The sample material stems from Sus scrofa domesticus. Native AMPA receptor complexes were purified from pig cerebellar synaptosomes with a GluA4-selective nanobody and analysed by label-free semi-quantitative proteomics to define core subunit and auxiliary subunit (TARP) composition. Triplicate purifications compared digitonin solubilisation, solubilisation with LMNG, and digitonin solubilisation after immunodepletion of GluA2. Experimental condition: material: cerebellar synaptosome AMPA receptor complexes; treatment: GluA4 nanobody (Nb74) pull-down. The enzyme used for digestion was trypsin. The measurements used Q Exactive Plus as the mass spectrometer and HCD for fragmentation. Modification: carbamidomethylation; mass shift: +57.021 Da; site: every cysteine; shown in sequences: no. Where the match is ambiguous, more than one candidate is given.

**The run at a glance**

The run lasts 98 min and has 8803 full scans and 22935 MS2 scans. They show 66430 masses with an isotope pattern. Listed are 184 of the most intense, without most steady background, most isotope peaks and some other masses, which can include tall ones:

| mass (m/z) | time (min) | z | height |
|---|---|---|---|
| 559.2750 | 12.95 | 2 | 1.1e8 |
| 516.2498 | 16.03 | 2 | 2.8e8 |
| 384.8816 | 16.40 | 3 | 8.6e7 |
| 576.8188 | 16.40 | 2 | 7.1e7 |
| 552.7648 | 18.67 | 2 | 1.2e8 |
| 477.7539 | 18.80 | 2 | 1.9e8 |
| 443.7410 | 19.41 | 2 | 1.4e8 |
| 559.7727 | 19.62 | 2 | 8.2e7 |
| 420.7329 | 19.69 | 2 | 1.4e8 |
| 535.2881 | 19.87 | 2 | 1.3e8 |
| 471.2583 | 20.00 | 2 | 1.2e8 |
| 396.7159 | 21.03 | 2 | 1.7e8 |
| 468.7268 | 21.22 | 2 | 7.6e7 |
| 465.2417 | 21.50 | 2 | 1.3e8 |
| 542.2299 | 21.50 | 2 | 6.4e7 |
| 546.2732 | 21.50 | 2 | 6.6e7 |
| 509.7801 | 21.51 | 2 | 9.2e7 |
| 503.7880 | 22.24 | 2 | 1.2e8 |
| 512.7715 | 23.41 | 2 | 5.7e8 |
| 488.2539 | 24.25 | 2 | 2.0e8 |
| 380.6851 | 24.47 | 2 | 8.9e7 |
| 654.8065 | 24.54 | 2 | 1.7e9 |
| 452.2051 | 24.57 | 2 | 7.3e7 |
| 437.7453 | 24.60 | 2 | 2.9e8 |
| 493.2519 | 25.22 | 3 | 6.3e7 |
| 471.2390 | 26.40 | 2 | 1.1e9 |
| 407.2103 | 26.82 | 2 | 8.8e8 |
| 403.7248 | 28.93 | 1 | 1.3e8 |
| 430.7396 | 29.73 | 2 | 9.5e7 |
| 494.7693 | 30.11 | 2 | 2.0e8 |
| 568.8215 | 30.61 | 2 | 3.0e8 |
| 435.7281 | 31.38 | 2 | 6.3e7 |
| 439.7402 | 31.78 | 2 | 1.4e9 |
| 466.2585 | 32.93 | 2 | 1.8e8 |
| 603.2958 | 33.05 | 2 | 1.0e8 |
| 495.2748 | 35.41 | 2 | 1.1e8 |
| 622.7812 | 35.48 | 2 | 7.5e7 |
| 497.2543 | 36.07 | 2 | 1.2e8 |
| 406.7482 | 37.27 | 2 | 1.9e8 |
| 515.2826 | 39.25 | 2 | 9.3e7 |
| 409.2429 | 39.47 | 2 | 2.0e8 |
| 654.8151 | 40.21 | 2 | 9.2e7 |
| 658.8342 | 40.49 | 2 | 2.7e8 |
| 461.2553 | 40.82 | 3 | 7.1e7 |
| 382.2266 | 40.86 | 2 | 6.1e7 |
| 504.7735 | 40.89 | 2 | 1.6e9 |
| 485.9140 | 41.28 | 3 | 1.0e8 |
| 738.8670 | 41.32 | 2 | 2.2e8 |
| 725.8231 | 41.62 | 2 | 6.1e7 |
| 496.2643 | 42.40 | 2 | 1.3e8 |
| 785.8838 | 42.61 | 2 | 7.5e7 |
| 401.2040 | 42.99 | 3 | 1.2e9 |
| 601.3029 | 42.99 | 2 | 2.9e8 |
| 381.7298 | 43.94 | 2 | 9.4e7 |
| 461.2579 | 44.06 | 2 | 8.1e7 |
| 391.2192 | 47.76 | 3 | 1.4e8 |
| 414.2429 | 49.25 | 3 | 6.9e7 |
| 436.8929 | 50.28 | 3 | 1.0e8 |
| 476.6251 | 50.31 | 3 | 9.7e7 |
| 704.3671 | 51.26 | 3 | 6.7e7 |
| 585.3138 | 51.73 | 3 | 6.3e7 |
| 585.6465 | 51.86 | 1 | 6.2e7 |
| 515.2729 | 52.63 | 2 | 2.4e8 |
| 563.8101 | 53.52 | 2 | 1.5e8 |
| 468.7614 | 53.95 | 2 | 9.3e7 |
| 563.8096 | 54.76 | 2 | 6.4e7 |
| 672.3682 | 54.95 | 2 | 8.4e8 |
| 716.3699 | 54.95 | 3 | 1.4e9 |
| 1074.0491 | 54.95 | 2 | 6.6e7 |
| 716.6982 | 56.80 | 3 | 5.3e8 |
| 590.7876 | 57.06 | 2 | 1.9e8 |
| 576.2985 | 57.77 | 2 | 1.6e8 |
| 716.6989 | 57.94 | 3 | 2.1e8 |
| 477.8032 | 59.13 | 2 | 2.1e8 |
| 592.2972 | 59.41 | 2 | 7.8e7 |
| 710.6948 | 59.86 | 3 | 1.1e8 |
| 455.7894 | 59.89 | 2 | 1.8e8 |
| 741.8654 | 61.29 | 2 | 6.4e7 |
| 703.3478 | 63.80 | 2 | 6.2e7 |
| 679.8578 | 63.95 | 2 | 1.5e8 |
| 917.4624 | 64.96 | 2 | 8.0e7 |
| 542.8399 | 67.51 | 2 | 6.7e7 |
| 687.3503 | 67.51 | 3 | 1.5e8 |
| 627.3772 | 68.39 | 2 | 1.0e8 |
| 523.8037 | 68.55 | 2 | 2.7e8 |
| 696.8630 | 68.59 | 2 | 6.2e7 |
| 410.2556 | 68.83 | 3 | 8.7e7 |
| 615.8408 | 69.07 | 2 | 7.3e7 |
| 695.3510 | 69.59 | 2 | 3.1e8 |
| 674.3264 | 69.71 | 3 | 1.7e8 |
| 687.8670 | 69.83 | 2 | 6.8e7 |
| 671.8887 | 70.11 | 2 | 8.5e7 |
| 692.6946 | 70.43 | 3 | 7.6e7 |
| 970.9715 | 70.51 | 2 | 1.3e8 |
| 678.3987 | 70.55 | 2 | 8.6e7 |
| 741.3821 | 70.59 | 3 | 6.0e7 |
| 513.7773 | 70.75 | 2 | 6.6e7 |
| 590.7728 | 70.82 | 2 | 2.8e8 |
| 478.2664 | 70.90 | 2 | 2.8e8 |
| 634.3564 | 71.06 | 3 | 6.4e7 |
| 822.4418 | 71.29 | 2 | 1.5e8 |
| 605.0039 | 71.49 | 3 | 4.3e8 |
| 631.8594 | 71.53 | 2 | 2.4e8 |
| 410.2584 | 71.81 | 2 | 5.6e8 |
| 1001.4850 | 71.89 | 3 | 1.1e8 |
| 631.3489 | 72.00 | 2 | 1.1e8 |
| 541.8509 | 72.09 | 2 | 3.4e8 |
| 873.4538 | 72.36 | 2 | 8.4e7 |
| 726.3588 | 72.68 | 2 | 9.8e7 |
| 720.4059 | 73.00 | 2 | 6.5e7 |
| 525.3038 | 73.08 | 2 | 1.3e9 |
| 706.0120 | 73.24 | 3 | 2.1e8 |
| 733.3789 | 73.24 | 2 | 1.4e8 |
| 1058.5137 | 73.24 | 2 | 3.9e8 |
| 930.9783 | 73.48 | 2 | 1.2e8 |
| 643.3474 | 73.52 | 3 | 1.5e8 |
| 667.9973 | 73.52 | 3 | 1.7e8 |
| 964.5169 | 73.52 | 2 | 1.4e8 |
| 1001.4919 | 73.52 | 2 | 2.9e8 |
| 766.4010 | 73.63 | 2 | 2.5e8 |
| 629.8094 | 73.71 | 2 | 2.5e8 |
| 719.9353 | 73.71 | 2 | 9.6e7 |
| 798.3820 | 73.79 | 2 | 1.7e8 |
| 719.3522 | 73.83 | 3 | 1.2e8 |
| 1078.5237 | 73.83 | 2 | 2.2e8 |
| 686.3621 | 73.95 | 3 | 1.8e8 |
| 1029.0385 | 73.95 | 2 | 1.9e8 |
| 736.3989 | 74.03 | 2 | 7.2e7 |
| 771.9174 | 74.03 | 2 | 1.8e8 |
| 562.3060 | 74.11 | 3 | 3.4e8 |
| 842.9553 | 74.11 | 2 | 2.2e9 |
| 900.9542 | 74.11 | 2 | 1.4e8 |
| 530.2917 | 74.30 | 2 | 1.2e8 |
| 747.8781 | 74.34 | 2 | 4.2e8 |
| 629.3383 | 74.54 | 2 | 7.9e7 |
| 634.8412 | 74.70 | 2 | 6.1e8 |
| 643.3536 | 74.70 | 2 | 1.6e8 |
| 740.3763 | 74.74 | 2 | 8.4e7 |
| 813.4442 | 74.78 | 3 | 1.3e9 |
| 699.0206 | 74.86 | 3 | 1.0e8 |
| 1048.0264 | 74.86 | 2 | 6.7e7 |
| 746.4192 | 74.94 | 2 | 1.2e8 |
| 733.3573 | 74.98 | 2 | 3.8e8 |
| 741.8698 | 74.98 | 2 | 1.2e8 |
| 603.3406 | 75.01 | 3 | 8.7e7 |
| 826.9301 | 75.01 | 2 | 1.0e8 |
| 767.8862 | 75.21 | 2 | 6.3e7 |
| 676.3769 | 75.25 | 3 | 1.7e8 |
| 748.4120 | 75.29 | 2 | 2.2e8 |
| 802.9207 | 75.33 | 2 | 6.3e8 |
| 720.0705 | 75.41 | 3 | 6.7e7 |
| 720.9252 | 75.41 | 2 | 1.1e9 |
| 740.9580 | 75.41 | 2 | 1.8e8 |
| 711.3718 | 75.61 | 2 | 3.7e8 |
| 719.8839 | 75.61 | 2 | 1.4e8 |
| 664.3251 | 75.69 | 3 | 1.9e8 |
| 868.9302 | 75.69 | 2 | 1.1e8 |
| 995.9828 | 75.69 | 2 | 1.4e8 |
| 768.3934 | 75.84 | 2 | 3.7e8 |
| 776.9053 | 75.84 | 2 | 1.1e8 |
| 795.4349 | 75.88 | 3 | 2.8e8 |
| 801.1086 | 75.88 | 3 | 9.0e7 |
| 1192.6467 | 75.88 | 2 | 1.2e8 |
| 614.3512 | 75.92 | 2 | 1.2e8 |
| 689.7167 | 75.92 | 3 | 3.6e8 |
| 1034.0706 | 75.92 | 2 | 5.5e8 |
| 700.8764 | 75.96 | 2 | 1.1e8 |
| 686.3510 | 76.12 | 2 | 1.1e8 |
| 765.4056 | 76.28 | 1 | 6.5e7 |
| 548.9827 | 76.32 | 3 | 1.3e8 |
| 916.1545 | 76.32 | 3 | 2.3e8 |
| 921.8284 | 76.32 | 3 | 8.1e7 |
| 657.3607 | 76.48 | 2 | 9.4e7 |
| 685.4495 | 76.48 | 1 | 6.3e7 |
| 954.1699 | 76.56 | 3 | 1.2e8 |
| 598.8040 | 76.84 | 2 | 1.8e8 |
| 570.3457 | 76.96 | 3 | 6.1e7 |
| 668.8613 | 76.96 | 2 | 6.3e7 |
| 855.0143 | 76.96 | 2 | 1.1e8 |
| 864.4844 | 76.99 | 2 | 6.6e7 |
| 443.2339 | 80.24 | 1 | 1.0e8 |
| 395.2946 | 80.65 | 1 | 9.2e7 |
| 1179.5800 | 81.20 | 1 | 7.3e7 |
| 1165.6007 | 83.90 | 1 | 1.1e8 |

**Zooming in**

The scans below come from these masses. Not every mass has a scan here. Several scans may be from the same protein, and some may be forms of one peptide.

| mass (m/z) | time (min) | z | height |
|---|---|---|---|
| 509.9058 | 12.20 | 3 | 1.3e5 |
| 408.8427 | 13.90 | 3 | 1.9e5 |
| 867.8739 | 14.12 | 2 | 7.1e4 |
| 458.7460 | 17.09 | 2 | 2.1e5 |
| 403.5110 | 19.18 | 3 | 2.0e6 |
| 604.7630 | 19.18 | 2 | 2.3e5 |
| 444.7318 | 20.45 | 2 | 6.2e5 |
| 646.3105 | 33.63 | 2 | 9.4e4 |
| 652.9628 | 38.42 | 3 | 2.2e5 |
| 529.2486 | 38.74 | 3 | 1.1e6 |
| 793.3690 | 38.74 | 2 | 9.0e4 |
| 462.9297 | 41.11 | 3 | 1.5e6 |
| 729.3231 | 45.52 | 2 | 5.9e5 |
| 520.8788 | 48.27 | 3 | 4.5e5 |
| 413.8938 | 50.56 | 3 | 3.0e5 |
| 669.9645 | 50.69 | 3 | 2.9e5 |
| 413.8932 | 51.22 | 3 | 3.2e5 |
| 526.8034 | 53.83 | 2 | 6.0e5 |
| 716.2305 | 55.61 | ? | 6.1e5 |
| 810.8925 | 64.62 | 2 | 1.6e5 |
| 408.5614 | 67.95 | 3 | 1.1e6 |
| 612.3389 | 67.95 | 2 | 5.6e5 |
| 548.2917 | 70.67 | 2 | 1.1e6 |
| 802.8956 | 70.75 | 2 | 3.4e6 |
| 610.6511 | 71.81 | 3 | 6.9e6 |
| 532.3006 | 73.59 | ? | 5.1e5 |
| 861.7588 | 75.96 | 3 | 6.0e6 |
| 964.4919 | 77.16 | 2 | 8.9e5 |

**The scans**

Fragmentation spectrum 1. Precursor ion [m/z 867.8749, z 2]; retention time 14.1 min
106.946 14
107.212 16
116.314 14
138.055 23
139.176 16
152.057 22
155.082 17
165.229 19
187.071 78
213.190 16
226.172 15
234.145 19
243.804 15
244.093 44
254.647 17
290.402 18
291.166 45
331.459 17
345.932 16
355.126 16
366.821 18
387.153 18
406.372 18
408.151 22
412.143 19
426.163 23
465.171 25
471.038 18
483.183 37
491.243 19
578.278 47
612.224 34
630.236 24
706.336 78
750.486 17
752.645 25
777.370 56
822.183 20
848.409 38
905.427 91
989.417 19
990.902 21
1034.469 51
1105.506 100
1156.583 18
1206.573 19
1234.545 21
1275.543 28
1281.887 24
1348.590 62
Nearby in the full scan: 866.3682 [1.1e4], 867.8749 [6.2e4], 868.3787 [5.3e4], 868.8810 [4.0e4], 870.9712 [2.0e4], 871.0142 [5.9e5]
Possible identities: {"EAGEGGEAEGAAGASAEGSK": "99%"}
From: Myristoylated alanine-rich C-kinase substrate (MARCKS, A0A4X1V961)
Interpreted peaks:
- 187.071: int GE
- 234.145: y2
- 244.093: int GEG
- 291.166: y3
- 387.153: b4
- 426.163: b5-H2O
- 483.183: b6-H2O
- 491.243: y5
- 578.278: y6
- 612.224: b7-H2O
- 630.236: b7
- 706.336: y8
- 777.370: y9
- 848.409: y10
- 905.427: y11
- 1034.469: y12
- 1105.506: y13
- 1234.545: y14
- 1348.590: y16

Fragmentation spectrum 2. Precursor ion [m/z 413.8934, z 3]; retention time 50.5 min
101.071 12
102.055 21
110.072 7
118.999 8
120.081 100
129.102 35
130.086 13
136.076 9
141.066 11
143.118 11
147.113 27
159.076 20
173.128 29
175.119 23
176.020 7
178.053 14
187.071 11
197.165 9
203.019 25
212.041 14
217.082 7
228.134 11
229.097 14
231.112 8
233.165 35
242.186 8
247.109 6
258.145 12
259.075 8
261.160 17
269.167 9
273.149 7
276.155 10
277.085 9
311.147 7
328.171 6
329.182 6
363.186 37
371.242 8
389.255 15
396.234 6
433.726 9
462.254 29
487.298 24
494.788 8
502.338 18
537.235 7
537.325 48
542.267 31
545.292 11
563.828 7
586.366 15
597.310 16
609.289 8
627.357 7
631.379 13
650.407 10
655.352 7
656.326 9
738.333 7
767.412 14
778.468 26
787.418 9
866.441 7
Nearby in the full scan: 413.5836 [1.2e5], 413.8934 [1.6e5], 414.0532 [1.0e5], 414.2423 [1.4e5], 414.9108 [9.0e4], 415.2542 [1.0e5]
Possible identities: {"KLFLEM[Oxidation]VSEK": "99%"}
From: Monoacylglycerol lipase ABHD6 (ABHD6, A0A8D0TUI7)
Interpreted peaks:
- 102.055: imm. E
- 120.081: imm. F
- 129.102: y1-H2O
- 130.086: y1-NH3
- 147.113: y1
- 242.186: b2
- 258.145: y2-H2O
- 276.155: y2
- 363.186: y3
- 371.242: b3-H2O
- 389.255: b3
- 462.254: y4
- 502.338: b4
- 537.235: int FLEM[Oxidation]
- 545.292: y5-CH4SO
- 609.289: y5
- 631.379: b5
- 738.333: y6
- 787.418: y7-CH4SO

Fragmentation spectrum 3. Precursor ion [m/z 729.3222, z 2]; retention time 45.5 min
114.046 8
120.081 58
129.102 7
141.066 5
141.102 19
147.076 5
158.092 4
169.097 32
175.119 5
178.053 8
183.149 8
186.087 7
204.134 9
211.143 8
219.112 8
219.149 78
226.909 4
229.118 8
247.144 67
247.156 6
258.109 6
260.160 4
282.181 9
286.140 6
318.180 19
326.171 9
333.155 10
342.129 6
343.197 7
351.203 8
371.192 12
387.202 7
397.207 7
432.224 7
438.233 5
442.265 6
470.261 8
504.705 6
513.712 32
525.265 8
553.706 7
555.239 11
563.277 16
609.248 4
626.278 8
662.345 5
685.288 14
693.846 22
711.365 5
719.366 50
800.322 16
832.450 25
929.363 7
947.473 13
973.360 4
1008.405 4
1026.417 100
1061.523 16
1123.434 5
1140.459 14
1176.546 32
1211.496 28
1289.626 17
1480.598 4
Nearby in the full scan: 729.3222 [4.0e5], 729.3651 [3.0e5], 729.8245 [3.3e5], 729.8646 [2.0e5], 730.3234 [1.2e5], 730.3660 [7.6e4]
Possible identities: {"VFANPEDCSSFGK": "99%"}
From: Microsomal glutathione S-transferase 1 (MGST1, P79382)
Interpreted peaks:
- 120.081: imm. F
- 129.102: y1-H2O
- 158.092: int AN-CO
- 186.087: int AN
- 204.134: y2
- 219.112: int FA
- 219.149: a2
- 247.144: b2
- 318.180: b3
- 333.155: int FAN
- 342.129: int PED
- 351.203: y3
- 432.224: b4
- 438.233: y4
- 504.705: y9-H2O(2+)
- 513.712: y9(2+)
- 525.265: y5
- 685.288: y6
- 800.322: y7
- 929.363: y8
- 1008.405: y9-H2O
- 1026.417: y9
- 1123.434: y10-NH3
- 1140.459: y10
- 1211.496: y11
Apparently also in the isolation window: APLDNDIGVSEATR (2+), giving b2 169.097, y1 175.119, b3 282.181, b4 397.207, y5 563.277, b6 626.278, y6 662.345, y7 719.366, y8 832.450, y9 947.473, y10 1061.523, y11 1176.546, y12 1289.626

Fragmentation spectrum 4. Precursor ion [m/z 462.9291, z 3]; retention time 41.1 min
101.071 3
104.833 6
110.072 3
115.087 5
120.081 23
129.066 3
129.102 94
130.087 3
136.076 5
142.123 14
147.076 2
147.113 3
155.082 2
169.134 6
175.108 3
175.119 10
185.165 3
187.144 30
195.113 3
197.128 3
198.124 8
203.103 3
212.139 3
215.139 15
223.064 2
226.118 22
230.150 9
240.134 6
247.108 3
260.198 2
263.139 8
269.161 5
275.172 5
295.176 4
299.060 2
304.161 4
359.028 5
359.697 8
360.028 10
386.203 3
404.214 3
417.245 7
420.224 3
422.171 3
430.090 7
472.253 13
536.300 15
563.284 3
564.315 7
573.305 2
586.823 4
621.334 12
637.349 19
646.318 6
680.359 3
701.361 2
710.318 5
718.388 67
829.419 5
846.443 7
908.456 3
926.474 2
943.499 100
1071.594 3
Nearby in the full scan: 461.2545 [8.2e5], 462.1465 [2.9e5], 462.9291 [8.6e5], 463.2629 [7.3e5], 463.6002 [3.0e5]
Possible identities: {"ITTKPQPGFLER": "99%"}
From: Transmembrane protein 43 (TMEM43, A0A481D3P3)
Interpreted peaks:
- 101.071: imm. Q
- 120.081: imm. F
- 155.082: int PG
- 175.108: int TT-CO
- 175.119: y1
- 187.144: a2
- 197.128: b2-H2O
- 198.124: int PQ-CO
- 203.103: int TT
- 212.139: int TK-H2O
- 215.139: b2
- 226.118: int PQ
- 230.150: int TK
- 304.161: y2
- 359.697: y6(2+)
- 417.245: y3
- 472.253: y8(2+)
- 536.300: y9(2+)
- 564.315: y4
- 586.823: y10(2+)
- 621.334: y5
- 637.349: y11(2+)
- 701.361: y6-NH3
- 718.388: y6
- 829.419: y7-NH3
- 846.443: y7
- 926.474: y8-NH3
- 943.499: y8
- 1071.594: y9

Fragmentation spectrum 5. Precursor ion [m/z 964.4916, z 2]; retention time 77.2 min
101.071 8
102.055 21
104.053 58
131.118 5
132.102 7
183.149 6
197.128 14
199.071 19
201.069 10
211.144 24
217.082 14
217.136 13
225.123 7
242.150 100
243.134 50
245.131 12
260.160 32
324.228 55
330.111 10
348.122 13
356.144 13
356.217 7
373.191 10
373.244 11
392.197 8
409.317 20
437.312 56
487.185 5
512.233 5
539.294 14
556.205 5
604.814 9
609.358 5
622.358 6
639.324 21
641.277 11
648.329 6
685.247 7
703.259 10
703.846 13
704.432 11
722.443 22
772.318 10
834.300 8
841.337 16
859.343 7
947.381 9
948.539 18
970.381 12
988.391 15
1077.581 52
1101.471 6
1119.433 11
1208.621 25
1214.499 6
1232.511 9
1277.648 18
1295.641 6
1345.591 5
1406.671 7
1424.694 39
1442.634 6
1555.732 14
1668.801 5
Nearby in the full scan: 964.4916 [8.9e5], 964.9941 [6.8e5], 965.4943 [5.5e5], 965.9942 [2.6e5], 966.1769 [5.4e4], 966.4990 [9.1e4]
Possible identities: {"IPLIPSTPEEMSEMLQL": "90%", "PILIPSTPEEMSEMLQL": "5%"}
These differ by one swap of neighbours.
From: Monoacylglycerol lipase ABHD6 (ABHD6, A0A8D0TUI7)
Interpreted peaks, assuming the first:
- 101.071: imm. Q
- 102.055: imm. E
- 104.053: imm. M
- 132.102: y1
- 183.149: a2
- 199.071: int SE-H2O
- 211.144: b2
- 217.082: int SE
- 217.136: int ML-CO
- 242.150: y2-H2O
- 243.134: y2-NH3
- 245.131: int ML
- 260.160: y2
- 324.228: b3
- 330.111: int EMS-H2O
- 348.122: int EMS
- 356.144: int PEE
- 356.217: y3-NH3
- 373.191: int MLQ
- 373.244: y3
- 409.317: a4
- 437.312: b4
- 487.185: int PEEM
- 512.233: int PSTPE
- 609.358: int PLIPST
- 641.277: int PSTPEE
- 703.259: int PEEMSE
- 704.432: b7-H2O
- 722.443: b7
- 948.539: b9
- 1077.581: b10
- 1208.621: b11
- 1277.648: b12-H2O
- 1295.641: b12
- 1424.694: b13
- 1555.732: b14

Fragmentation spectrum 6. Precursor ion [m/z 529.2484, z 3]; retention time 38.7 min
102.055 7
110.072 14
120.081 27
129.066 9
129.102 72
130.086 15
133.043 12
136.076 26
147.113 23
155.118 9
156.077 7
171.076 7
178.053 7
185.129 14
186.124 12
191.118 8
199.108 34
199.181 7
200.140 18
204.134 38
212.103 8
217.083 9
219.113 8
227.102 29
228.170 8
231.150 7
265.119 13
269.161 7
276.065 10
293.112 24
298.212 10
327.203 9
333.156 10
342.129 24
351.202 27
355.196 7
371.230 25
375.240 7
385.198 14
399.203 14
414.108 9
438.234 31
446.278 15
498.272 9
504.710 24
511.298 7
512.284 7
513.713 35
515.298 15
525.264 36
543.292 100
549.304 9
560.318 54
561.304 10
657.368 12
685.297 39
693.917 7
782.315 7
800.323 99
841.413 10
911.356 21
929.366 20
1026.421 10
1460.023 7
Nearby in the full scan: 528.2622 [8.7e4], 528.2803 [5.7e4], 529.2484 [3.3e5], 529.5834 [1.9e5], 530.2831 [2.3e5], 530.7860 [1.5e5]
Compared with scan 3, this peptide measures about 128.09 Da heavier. Shared peaks include that scan's y3, y4, y5, y6, y7, y8, y9 and y9(2+). Moved by the same mass: scan 3's b2 to 375.240 (b3 here), b3 to 446.278 (b4 here), b4 to 560.318 (b5 here).
Possible identities: {"KVFANPEDCSSFGK": "99%"}
From: Microsomal glutathione S-transferase 1 (MGST1, P79382)
Interpreted peaks:
- 102.055: imm. E
- 120.081: imm. F
- 129.102: y1-H2O
- 130.086: y1-NH3
- 133.043: imm. C(cam)
- 147.113: y1
- 186.124: y2-H2O
- 191.118: int FA-CO
- 199.108: int PE-CO
- 204.134: y2
- 212.103: int NP
- 219.113: int FA
- 227.102: int PE
- 228.170: b2
- 276.065: int DC
- 333.156: int FAN
- 342.129: int PED
- 351.202: y3
- 375.240: b3
- 385.198: b7-NH3(2+)
- 438.234: y4
- 446.278: b4
- 504.710: y9-H2O(2+)
- 513.713: y9(2+)
- 525.264: y5
- 543.292: b5-NH3
- 560.318: b5
- 657.368: b6
- 685.297: y6
- 782.315: y7-H2O
- 800.323: y7
- 911.356: y8-H2O
- 929.366: y8
- 1026.421: y9

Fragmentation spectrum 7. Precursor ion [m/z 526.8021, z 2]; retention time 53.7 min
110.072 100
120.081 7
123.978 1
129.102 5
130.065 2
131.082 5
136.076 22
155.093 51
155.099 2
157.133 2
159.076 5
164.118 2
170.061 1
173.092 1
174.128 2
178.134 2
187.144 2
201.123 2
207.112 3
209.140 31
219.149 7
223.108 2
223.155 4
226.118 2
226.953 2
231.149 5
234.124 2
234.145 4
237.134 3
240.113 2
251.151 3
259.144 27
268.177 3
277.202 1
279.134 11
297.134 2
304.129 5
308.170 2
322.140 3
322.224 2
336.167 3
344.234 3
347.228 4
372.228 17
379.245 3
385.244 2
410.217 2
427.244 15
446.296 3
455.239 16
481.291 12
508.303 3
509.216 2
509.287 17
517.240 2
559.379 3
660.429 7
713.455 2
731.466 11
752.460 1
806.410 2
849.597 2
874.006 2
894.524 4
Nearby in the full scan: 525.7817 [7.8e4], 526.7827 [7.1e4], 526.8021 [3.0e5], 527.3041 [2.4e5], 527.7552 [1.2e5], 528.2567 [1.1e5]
Possible identities: {"ASYATIVLSK": "98%"}
From: Microsomal glutathione S-transferase 1 (MGST1, P79382)
Interpreted peaks:
- 129.102: y1-H2O
- 131.082: a2
- 136.076: imm. Y
- 159.076: b2
- 234.145: y2
- 304.129: b3-H2O
- 322.140: b3
- 347.228: y3
- 446.296: y4
- 559.379: y5
- 660.429: y6
- 713.455: y7-H2O
- 731.466: y7
- 894.524: y8

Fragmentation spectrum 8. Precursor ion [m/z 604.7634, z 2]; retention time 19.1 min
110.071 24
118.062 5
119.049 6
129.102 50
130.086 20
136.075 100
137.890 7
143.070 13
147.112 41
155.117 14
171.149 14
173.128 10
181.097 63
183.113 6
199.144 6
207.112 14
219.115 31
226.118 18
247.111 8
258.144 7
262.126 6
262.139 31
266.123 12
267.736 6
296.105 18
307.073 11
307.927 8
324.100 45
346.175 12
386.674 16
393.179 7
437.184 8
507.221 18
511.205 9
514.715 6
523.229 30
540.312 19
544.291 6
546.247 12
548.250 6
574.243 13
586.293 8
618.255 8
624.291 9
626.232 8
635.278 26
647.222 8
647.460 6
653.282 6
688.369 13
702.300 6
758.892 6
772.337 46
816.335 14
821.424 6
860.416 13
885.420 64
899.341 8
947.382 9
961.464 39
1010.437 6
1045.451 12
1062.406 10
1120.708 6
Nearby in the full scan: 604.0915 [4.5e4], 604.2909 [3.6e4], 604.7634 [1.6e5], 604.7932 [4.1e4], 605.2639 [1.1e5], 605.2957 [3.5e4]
Possible identities: {"YCLHQNMDK": "99%"}
From: Monoacylglycerol lipase ABHD6 (ABHD6, A0A8D0TUI7)
Interpreted peaks:
- 110.071: imm. H
- 129.102: y1-H2O
- 130.086: y1-NH3
- 136.075: imm. Y
- 147.112: y1
- 262.139: y2
- 266.123: int HQ
- 296.105: a2
- 324.100: b2
- 386.674: y6(2+)
- 393.179: y3
- 437.184: b3
- 507.221: y4
- 511.205: int HQNM
- 514.715: y8-NH3(2+)
- 523.229: y8(2+)
- 546.247: a4
- 574.243: b4
- 618.255: y5-NH3
- 635.278: y5
- 702.300: b5
- 772.337: y6
- 816.335: b6
- 885.420: y7
- 947.382: b7
- 1045.451: y8
- 1062.406: b8

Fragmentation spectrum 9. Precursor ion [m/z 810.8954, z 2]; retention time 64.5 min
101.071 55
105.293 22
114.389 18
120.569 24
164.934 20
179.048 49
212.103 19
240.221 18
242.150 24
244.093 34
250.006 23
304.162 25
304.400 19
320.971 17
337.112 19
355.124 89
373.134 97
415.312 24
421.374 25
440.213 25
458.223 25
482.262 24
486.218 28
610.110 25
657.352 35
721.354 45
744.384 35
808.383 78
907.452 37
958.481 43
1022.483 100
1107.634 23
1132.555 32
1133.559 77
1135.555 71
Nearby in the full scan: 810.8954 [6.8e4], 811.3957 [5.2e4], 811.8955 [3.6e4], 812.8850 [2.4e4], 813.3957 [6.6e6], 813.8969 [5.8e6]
Possible identities: {"EDQILDVSGADM[Oxidation]LAK": "90%"}
From: Monoacylglycerol lipase ABHD6 (ABHD6, A0A8D0TUI7)
Interpreted peaks:
- 101.071: imm. Q
- 242.150: int QI
- 244.093: int DQ
- 355.124: b3-H2O
- 373.134: b3
- 458.223: a4
- 486.218: b4
- 657.352: y7-CH4SO
- 721.354: y7
- 744.384: y8-CH4SO
- 808.383: y8
- 907.452: y9
- 958.481: y10-CH4SO
- 1022.483: y10
- 1135.555: y11

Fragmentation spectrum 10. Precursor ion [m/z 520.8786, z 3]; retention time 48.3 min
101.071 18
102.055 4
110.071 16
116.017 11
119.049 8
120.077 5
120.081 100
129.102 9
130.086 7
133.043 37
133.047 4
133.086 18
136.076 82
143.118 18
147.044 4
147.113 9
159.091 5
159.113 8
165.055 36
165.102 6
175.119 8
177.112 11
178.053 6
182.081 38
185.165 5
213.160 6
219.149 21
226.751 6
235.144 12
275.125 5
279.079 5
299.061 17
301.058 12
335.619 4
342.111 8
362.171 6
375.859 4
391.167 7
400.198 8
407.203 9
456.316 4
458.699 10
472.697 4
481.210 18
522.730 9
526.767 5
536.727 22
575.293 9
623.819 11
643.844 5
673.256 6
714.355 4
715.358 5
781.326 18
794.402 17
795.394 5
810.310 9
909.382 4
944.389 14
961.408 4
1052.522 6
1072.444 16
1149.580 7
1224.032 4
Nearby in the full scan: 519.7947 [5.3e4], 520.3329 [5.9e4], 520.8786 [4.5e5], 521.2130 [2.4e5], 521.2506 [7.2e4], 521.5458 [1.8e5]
Possible identities: {"YVHHEDYQFCY": "99%"}
From: Monoacylglycerol lipase ABHD6 (ABHD6, A0A8D0TUI7)
Interpreted peaks:
- 101.071: imm. Q
- 102.055: imm. E
- 110.071: imm. H
- 120.081: imm. F
- 133.043: imm. C(cam)
- 136.076: imm. Y
- 182.081: y1
- 235.144: a2
- 275.125: int HH
- 342.111: y2
- 391.167: b6(2+)
- 400.198: b3
- 472.697: b7(2+)
- 536.727: b8(2+)
- 781.326: b6
- 944.389: b7
- 1072.444: b8

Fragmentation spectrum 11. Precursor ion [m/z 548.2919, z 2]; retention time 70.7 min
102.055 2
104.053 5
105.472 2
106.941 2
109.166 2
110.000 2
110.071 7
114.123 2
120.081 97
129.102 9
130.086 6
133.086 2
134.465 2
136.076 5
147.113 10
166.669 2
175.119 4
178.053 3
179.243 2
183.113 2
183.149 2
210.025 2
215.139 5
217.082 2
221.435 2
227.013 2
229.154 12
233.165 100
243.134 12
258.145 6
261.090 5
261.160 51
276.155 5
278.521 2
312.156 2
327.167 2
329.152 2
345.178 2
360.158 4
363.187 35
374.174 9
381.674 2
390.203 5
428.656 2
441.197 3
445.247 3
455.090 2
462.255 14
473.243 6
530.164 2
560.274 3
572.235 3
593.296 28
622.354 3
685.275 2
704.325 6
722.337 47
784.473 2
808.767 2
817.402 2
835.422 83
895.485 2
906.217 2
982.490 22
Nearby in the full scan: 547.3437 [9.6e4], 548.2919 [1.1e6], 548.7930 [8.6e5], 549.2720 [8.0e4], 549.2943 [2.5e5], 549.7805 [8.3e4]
Compared with scan 2, this peptide measures about 144.09 Da lighter. Recurring here: scan 2's y1, y2, y3 and y4.
Possible identities: {"LFLEMVSEK": "99%"}
From: Monoacylglycerol lipase ABHD6 (ABHD6, A0A8D0TUI7)
Interpreted peaks:
- 102.055: imm. E
- 104.053: imm. M
- 120.081: imm. F
- 129.102: y1-H2O
- 130.086: y1-NH3
- 147.113: y1
- 215.139: int LE-CO
- 217.082: int SE
- 233.165: a2
- 243.134: int LE
- 258.145: y2-H2O
- 261.090: int EM
- 261.160: b2
- 276.155: y2
- 345.178: y3-H2O
- 360.158: int EMV
- 363.187: y3
- 374.174: int LEM
- 390.203: int FLE
- 462.255: y4
- 473.243: int LEMV
- 593.296: y5
- 704.325: y6-H2O
- 722.337: y6
- 835.422: y7
- 982.490: y8

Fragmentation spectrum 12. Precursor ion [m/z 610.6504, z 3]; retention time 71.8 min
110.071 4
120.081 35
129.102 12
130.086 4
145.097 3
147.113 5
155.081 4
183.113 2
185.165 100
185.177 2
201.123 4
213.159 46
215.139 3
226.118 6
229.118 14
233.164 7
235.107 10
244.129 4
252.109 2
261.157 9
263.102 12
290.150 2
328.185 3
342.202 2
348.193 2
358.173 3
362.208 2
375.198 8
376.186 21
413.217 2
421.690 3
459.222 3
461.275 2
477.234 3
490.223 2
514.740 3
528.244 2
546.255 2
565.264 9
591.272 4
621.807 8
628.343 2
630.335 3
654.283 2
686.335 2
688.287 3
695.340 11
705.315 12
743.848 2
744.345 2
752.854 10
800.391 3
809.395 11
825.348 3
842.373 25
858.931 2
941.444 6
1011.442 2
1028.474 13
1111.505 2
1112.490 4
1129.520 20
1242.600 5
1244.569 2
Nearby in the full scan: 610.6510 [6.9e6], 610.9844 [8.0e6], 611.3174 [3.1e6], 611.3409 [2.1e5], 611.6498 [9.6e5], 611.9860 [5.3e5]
Possible identities: {"LVIDFLTSVHNTDNNK": "99%"}
From: Monoacylglycerol lipase ABHD6 (ABHD6, A0A8D0TUI7)
Interpreted peaks:
- 110.071: imm. H
- 120.081: imm. F
- 129.102: y1-H2O
- 130.086: y1-NH3
- 147.113: y1
- 185.165: a2
- 201.123: int ID-CO
- 213.159: b2
- 215.139: int LT
- 229.118: int ID
- 235.107: int DF-CO
- 244.129: y2-NH3
- 252.109: int HN
- 261.157: y2
- 263.102: int DF
- 328.185: int VID
- 358.173: y3-NH3
- 362.208: int FLT
- 375.198: y3
- 376.186: int IDF
- 421.690: y7(2+)
- 477.234: int DFLT
- 490.223: y4
- 514.740: y9(2+)
- 565.264: y10(2+)
- 591.272: y5
- 621.807: y11(2+)
- 686.335: y12-H2O(2+)
- 688.287: y6-NH3
- 695.340: y12(2+)
- 705.315: y6
- 743.848: y13-H2O(2+)
- 744.345: y13-NH3(2+)
- 752.854: y13(2+)
- 800.391: y14-H2O(2+)
- 809.395: y14(2+)
- 825.348: y7-NH3
- 842.373: y7
- 858.931: y15(2+)
- 941.444: y8
- 1011.442: y9-NH3
- 1028.474: y9
- 1111.505: y10-H2O
- 1112.490: y10-NH3
- 1129.520: y10
- 1242.600: y11

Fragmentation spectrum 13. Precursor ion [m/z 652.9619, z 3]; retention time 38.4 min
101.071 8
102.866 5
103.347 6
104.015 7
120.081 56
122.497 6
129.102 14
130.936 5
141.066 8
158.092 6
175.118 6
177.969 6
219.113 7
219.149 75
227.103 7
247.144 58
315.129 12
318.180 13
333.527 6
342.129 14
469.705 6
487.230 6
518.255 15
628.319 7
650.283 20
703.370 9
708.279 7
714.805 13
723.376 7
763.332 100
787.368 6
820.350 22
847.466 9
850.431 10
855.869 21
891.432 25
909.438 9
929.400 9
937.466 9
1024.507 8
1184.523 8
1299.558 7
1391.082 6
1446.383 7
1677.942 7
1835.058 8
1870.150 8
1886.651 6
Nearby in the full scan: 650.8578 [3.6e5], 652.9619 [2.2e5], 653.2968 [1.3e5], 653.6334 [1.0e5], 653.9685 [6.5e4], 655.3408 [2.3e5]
Compared with scan 3, this peptide measures about 499.23 Da heavier. Recurring here: that scan's b2 and b3. Shifted by that mass: scan 3's y2 to 703.370 (y7 here), y3 to 850.431 (y8 here), y4 to 937.466 (y9 here), y5 to 1024.507 (y10 here), y6 to 1184.523 (y11 here).
Possible identities: {"VFANPEDCSSFGKGENAK": "99%"}
From: Microsomal glutathione S-transferase 1 (MGST1, P79382)
Interpreted peaks:
- 120.081: imm. F
- 129.102: y1-H2O
- 219.113: int FA
- 219.149: a2
- 227.103: int PE
- 247.144: b2
- 315.129: int ENA
- 318.180: b3
- 342.129: int PED
- 518.255: y5
- 650.283: y12(2+)
- 703.370: y7
- 714.805: y13(2+)
- 763.332: y14(2+)
- 820.350: y15(2+)
- 850.431: y8
- 855.869: y16(2+)
- 929.400: y17(2+)
- 937.466: y9
- 1024.507: y10
- 1184.523: y11
- 1299.558: y12

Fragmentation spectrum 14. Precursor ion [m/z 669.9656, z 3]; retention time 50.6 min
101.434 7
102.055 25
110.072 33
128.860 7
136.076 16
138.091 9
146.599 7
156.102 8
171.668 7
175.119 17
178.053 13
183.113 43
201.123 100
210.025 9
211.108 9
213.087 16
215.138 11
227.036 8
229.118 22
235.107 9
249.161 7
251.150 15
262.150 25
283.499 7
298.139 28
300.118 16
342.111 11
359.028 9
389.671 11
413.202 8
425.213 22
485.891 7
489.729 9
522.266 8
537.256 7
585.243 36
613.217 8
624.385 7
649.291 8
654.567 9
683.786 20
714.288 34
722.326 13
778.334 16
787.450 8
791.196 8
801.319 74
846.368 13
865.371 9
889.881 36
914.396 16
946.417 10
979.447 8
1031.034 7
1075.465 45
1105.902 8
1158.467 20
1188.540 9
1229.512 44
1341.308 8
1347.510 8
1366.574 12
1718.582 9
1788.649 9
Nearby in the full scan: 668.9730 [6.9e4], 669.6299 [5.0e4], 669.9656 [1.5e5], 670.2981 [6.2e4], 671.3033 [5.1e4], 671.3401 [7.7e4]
Possible identities: {"EVSPDLHADELSECYSR selected as M+1": "99%"}
From: Chloride channel CLIC-like protein 1 (CLCC1, F1S5Y7)
Interpreted peaks:
- 102.055: a1
- 110.072: imm. H
- 136.076: imm. Y
- 175.119: y1
- 201.123: a2
- 211.108: b2-H2O
- 213.087: int PD
- 229.118: b2
- 251.150: int LH
- 262.150: y2
- 298.139: b3-H2O
- 300.118: int SPD
- 413.202: b4
- 425.213: y3
- 585.243: y4
- 649.291: int PDLHAD
- 683.786: y11(2+)
- 714.288: y5
- 801.319: y6
- 846.368: y14(2+)
- 889.881: y15(2+)
- 914.396: y7
- 946.417: b9-H2O
- 1075.465: b10-H2O
- 1158.467: y9
- 1188.540: b11-H2O
- 1229.512: y10
- 1366.574: y11

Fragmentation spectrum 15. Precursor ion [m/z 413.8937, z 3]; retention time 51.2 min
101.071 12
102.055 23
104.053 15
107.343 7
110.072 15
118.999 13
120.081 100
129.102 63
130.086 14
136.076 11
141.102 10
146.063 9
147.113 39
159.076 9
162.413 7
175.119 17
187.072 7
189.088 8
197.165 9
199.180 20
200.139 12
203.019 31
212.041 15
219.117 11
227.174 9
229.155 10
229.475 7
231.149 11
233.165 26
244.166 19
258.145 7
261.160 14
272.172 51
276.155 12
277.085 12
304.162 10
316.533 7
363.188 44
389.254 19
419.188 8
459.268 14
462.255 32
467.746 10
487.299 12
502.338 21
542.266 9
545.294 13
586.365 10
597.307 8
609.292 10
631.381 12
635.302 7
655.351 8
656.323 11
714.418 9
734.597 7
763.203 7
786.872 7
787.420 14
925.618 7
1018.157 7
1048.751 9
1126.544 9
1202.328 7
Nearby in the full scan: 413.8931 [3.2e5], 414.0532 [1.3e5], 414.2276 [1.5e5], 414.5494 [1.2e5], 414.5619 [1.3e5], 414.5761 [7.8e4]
The same precursor as scan 2. Shared peaks include that scan's b3, b4, b5, y1, y2, y3, y4 and y5.
Possible identities: {"KLFLEM[Oxidation]VSEK": "99%"}
From: Monoacylglycerol lipase ABHD6 (ABHD6, A0A8D0TUI7)
Interpreted peaks:
- 102.055: imm. E
- 104.053: imm. M
- 120.081: imm. F
- 129.102: y1-H2O
- 130.086: y1-NH3
- 147.113: y1
- 258.145: y2-H2O
- 276.155: y2
- 363.188: y3
- 389.254: b3
- 462.255: y4
- 502.338: b4
- 545.294: y5-CH4SO
- 609.292: y5
- 631.381: b5
- 714.418: b6-CH4SO
- 787.420: y7-CH4SO

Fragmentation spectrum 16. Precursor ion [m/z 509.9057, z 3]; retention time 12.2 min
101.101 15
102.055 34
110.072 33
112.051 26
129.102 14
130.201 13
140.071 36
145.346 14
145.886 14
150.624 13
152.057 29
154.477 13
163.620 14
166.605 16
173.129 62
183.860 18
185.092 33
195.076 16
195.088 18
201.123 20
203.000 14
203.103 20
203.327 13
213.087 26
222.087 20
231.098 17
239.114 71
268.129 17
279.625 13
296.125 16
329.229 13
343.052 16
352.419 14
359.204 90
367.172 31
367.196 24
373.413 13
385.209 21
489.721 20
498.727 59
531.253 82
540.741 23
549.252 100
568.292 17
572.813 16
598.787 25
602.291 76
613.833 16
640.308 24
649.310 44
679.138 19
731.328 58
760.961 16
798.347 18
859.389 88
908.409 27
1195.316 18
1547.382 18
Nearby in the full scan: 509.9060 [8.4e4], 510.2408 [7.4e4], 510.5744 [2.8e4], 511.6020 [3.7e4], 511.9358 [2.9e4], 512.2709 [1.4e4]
Possible identities: {"ETTVTHQEAGDSPR": "99%"}
From: HCLS1 associated protein X-1 (HAX1, A0A8D1ZWQ1)
Interpreted peaks:
- 102.055: a1
- 110.072: imm. H
- 173.129: int TV-CO
- 185.092: int SP
- 201.123: int TV
- 203.103: a2
- 213.087: b2-H2O
- 231.098: b2
- 239.114: int TH
- 359.204: y3
- 367.172: int THQ
- 489.721: y9-H2O(2+)
- 498.727: y9(2+)
- 531.253: y5
- 540.741: y10-NH3(2+)
- 549.252: y10(2+)
- 598.787: y11(2+)
- 602.291: y6
- 640.308: y12-H2O(2+)
- 649.310: y12(2+)
- 731.328: y7
- 859.389: y8
- 908.409: b8-H2O

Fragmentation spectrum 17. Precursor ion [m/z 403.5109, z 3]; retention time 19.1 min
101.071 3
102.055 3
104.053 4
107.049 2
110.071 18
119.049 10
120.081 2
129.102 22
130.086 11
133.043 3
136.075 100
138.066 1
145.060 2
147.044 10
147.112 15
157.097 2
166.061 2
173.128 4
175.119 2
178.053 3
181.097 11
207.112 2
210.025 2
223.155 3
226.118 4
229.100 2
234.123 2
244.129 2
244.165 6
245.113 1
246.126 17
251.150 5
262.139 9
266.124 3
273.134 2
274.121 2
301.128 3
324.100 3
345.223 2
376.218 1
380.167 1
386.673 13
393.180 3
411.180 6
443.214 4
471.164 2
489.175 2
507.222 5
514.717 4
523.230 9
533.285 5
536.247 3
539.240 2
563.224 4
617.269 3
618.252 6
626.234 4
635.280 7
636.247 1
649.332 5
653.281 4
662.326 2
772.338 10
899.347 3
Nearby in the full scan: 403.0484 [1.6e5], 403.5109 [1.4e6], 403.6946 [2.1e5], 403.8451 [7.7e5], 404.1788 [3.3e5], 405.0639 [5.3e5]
Same neutral mass as scan 8, in a different charge state and at about the same time. Shared peaks include that scan's y1, y2, y3, y4, y5, y6, y6(2+) and y8(2+).
Possible identities: {"YCLHQNMDK": "99%"}
From: Monoacylglycerol lipase ABHD6 (ABHD6, A0A8D0TUI7)
Interpreted peaks:
- 101.071: imm. Q
- 104.053: imm. M
- 110.071: imm. H
- 129.102: y1-H2O
- 130.086: y1-NH3
- 133.043: imm. C(cam)
- 136.075: imm. Y
- 147.112: y1
- 223.155: int LH-CO
- 244.129: y2-H2O
- 245.113: y2-NH3
- 246.126: int CL-CO
- 251.150: int LH
- 262.139: y2
- 266.124: int HQ
- 274.121: int CL
- 324.100: b2
- 380.167: int HQN
- 386.673: y6(2+)
- 393.180: y3
- 411.180: int CLH
- 443.214: y7(2+)
- 489.175: int QNMD
- 507.222: y4
- 514.717: y8-NH3(2+)
- 523.230: y8(2+)
- 539.240: int CLHQ
- 617.269: y5-H2O
- 618.252: y5-NH3
- 635.280: y5
- 772.338: y6

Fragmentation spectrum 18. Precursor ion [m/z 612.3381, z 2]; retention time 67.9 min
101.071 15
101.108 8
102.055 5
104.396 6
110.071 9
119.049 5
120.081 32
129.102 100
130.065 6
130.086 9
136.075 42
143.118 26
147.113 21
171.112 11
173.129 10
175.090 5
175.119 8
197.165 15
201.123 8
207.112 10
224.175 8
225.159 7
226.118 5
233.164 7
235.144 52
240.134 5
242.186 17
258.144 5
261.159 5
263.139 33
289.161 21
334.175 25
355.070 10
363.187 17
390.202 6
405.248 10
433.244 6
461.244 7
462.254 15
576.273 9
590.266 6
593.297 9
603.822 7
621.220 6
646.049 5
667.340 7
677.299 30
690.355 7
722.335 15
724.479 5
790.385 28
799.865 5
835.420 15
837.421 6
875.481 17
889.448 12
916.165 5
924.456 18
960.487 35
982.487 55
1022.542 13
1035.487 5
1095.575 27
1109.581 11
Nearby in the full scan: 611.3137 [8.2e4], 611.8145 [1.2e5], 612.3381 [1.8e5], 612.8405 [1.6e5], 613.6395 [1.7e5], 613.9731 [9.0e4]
Compared with scan 2, the neutral mass is about 16.00 Da lighter. Shared peaks include scan 2's b2, y1, y3 and y4. Moved by the same mass: that scan's y5 to 593.297, y6 to 722.335.
Possible identities: {"KLFLEMVSEK": "99%"}
From: Monoacylglycerol lipase ABHD6 (ABHD6, A0A8D0TUI7)
Interpreted peaks:
- 101.108: a1
- 102.055: imm. E
- 120.081: imm. F
- 129.102: y1-H2O
- 130.086: y1-NH3
- 147.113: y1
- 224.175: b2-H2O
- 225.159: b2-NH3
- 242.186: b2
- 258.144: y2-H2O
- 363.187: y3
- 390.202: int FLE
- 462.254: y4
- 576.273: y5-NH3
- 593.297: y5
- 603.822: precursor-NH3(2+)
- 722.335: y6
- 835.420: y7
- 982.487: y8
- 1095.575: y9

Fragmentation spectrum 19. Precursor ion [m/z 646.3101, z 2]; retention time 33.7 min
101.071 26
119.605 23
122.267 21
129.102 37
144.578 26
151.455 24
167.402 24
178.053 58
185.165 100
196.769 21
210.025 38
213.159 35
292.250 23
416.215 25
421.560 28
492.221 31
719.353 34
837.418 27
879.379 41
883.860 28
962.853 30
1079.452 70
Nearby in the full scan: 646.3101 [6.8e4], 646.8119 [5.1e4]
Possible identities: {"VLEACNIACNK": "90%"}
From: Serine hydroxymethyltransferase (SHMT1, A0A286ZSR0)
Interpreted peaks:
- 129.102: y1-H2O
- 185.165: a2
- 213.159: b2
- 492.221: y4
- 719.353: y6
- 879.379: y7
- 1079.452: y9

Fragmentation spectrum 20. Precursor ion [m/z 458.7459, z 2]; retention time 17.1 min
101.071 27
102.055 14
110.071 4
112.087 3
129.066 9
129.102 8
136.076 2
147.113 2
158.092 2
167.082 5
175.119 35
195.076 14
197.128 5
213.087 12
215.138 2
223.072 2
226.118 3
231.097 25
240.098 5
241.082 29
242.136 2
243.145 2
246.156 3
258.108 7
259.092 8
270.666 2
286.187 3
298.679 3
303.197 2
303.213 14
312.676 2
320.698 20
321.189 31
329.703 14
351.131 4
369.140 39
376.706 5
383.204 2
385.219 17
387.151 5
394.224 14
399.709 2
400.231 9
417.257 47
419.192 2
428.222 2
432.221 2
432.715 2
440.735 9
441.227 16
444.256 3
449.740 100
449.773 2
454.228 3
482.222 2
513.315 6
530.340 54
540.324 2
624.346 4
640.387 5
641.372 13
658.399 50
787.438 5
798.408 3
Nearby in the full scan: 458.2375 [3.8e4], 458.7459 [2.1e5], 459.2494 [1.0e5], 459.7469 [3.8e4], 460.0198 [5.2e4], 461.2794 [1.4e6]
Possible identities: {"EEQINKR": "99%"}
From: IF rod domain-containing protein (A0A8D1S4Y5)
Interpreted peaks:
- 101.071: imm. Q
- 102.055: a1
- 112.087: imm. R-NH3
- 158.092: y1-NH3
- 175.119: y1
- 231.097: a2
- 240.098: int EQ-H2O
- 241.082: b2-H2O
- 243.145: int NK
- 258.108: int EQ
- 259.092: b2
- 286.187: y2-NH3
- 303.213: y2
- 321.189: y5-NH3(2+)
- 329.703: y5(2+)
- 369.140: b3-H2O
- 385.219: y6-H2O(2+)
- 387.151: b3
- 394.224: y6(2+)
- 400.231: y3-NH3
- 417.257: y3
- 449.740: precursor-H2O(2+)
- 482.222: b4-H2O
- 513.315: y4-NH3
- 530.340: y4
- 641.372: y5-NH3
- 658.399: y5
- 787.438: y6

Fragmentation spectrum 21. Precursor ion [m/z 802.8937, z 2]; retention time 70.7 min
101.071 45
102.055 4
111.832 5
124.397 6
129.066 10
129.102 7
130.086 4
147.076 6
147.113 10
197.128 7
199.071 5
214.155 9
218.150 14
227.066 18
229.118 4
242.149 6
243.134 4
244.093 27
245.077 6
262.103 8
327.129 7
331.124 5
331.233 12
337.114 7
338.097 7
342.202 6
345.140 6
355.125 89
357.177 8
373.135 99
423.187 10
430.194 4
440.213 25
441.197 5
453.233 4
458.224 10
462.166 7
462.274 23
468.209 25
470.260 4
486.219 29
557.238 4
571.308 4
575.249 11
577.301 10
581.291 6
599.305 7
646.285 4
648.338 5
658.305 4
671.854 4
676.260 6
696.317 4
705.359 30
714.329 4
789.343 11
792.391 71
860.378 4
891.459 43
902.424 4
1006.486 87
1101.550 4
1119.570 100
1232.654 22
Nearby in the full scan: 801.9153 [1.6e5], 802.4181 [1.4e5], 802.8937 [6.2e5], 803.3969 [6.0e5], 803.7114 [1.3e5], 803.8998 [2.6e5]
Compared with scan 9, this peptide measures about 16.00 Da lighter. The peaks in common include scan 9's b3 and b4. Shifted by that mass: that scan's y7 to 705.359, y8 to 792.391, y9 to 891.459, y10 to 1006.486, y11 to 1119.570.
Possible identities: {"EDQILDVSGADMLAK": "99%"}
From: Monoacylglycerol lipase ABHD6 (ABHD6, A0A8D0TUI7)
Interpreted peaks:
- 101.071: imm. Q
- 102.055: a1
- 129.066: int GA
- 129.102: y1-H2O
- 130.086: y1-NH3
- 147.113: y1
- 214.155: int QI-CO
- 218.150: y2
- 227.066: b2-H2O
- 229.118: int LD
- 242.149: int QI
- 244.093: int DQ
- 245.077: b2
- 331.124: int SGAD
- 331.233: y3
- 342.202: int ILD
- 345.140: a3
- 355.125: b3-H2O
- 357.177: int DQI
- 373.135: b3
- 458.224: a4
- 462.274: y4
- 468.209: b4-H2O
- 470.260: int DQIL
- 486.219: b4
- 571.308: a5
- 577.301: y5
- 581.291: b5-H2O
- 599.305: b5
- 648.338: y6
- 671.854: y13-H2O(2+)
- 696.317: b6-H2O
- 705.359: y7
- 714.329: b6
- 792.391: y8
- 891.459: y9
- 1006.486: y10
- 1101.550: y11-H2O
- 1119.570: y11
- 1232.654: y12

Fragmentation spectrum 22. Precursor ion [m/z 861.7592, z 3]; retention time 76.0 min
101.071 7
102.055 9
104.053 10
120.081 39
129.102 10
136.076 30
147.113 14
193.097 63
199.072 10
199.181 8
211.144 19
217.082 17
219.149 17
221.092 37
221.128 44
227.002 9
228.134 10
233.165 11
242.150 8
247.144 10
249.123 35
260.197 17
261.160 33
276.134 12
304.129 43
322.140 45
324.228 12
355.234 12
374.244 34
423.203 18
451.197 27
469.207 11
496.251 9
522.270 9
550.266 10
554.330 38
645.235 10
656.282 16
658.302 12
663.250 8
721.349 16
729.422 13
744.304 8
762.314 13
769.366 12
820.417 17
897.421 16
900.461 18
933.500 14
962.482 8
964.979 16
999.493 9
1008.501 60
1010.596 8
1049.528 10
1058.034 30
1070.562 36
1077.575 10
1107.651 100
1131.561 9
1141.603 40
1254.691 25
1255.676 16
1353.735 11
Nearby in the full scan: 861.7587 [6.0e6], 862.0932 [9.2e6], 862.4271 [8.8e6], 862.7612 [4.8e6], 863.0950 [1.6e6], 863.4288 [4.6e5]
Possible identities: {"IPLIPSTPEEMSEM[Oxidation]LQLCSYAR selected as M+2": "65%", "IPLIPSTPEEM[Oxidation]SEMLQLCSYAR selected as M+2": "15%"}
The doubt is over which residue is modified.
From: Monoacylglycerol lipase ABHD6 (ABHD6, A0A8D0TUI7), if the peptide is right
Interpreted peaks, assuming the first:
- 101.071: imm. Q
- 102.055: imm. E
- 104.053: imm. M
- 136.076: imm. Y
- 211.144: b2
- 324.228: b3
- 496.251: y4
- 656.282: y5
- 769.366: y6
- 897.421: y7
- 1077.575: b10

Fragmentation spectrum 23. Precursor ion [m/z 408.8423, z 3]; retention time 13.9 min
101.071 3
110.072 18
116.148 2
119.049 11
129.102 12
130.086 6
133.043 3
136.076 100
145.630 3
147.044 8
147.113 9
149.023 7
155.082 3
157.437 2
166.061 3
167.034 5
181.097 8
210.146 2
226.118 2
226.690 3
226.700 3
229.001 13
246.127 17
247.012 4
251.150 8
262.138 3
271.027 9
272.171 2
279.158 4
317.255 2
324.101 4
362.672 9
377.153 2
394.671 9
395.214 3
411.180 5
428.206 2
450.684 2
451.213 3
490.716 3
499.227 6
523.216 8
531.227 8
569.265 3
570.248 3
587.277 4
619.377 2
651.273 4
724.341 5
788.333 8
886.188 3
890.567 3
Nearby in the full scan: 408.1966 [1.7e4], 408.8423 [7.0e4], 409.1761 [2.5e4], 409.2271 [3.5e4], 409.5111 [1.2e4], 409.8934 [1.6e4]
Relative to scan 8, this peptide measures about 15.99 Da heavier. The peaks in common include scan 8's b2, y1 and y2. Shifted by that mass, divided by the ion's charge: scan 8's y4 to 523.216, y5 to 651.273, y6 to 788.333, y6(2+) to 394.671, y8(2+) to 531.227.
Possible identities: {"YCLHQNM[Oxidation]DK": "99%"}
From: Monoacylglycerol lipase ABHD6 (ABHD6, A0A8D0TUI7)
Interpreted peaks:
- 101.071: imm. Q
- 110.072: imm. H
- 129.102: y1-H2O
- 130.086: y1-NH3
- 133.043: imm. C(cam)
- 136.076: imm. Y
- 147.113: y1
- 251.150: int LH
- 262.138: y2
- 324.101: b2
- 362.672: y6-CH4SO(2+)
- 394.671: y6(2+)
- 411.180: int CLH
- 451.213: y7(2+)
- 499.227: y8-CH4SO(2+)
- 523.216: y4
- 531.227: y8(2+)
- 587.277: y5-CH4SO
- 651.273: y5
- 788.333: y6

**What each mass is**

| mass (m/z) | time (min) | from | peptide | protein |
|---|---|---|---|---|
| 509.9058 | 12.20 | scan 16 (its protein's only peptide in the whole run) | ETTVTHQEAGDSPR | HAX1 (rests on one peptide) |
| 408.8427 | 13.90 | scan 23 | YCLHQNM[Oxidation]DK | ABHD6 |
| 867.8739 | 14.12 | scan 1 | EAGEGGEAEGAAGASAEGSK | MARCKS |
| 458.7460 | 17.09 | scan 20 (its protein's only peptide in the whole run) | EEQINKR | IF rod domain-containing protein (A0A8D1S4Y5) (rests on one peptide) |
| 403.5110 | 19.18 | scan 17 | YCLHQNMDK | ABHD6 |
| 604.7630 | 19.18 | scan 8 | YCLHQNMDK | ABHD6 |
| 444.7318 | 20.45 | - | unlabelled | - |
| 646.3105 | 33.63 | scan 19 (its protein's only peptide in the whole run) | VLEACNIACNK | SHMT1 (rests on one peptide) |
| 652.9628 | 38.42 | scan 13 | VFANPEDCSSFGKGENAK | MGST1 |
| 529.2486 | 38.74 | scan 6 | KVFANPEDCSSFGK | MGST1 |
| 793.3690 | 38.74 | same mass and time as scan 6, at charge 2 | KVFANPEDCSSFGK | MGST1 |
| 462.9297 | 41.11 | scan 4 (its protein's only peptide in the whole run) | ITTKPQPGFLER | TMEM43 (rests on one peptide) |
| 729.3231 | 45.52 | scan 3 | VFANPEDCSSFGK | MGST1 |
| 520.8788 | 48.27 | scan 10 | YVHHEDYQFCY | ABHD6 |
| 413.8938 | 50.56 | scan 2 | KLFLEM[Oxidation]VSEK | ABHD6 |
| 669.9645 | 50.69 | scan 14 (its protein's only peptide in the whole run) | EVSPDLHADELSECYSR selected as M+1 | CLCC1 (rests on one peptide) |
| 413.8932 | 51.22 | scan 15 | KLFLEM[Oxidation]VSEK | ABHD6 |
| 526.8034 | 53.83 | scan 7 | ASYATIVLSK | MGST1 |
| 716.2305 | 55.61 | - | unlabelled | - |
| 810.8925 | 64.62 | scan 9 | EDQILDVSGADM[Oxidation]LAK | ABHD6 |
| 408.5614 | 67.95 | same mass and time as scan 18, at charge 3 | KLFLEMVSEK | ABHD6 |
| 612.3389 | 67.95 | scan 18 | KLFLEMVSEK | ABHD6 |
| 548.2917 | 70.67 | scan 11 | LFLEMVSEK | ABHD6 |
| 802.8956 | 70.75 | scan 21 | EDQILDVSGADMLAK | ABHD6 |
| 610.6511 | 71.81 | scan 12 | LVIDFLTSVHNTDNNK | ABHD6 |
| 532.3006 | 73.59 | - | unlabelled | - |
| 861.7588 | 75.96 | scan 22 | IPLIPSTPEEMSEM[Oxidation]LQLCSYAR selected as M+2 (uncertain) | ABHD6, if the peptide is right |
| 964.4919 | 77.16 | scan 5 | IPLIPSTPEEMSEMLQL | ABHD6 |

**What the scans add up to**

- Scans 2, 5, 8, 9, 10, 11, 12, 15, 17, 18, 21 and 23: 7 peptides of Monoacylglycerol lipase ABHD6 (ABHD6, A0A8D0TUI7). These scans cover residues 157-167, 305-321, 350-359, 362-370, 382-396 and 424-439 of its 442 residues. Scan 22 may belong here too.
- Scans 3, 6, 7 and 13: 4 peptides of Microsomal glutathione S-transferase 1 (MGST1, P79382). These scans cover residues 17-26 and 42-60 of its 155 residues.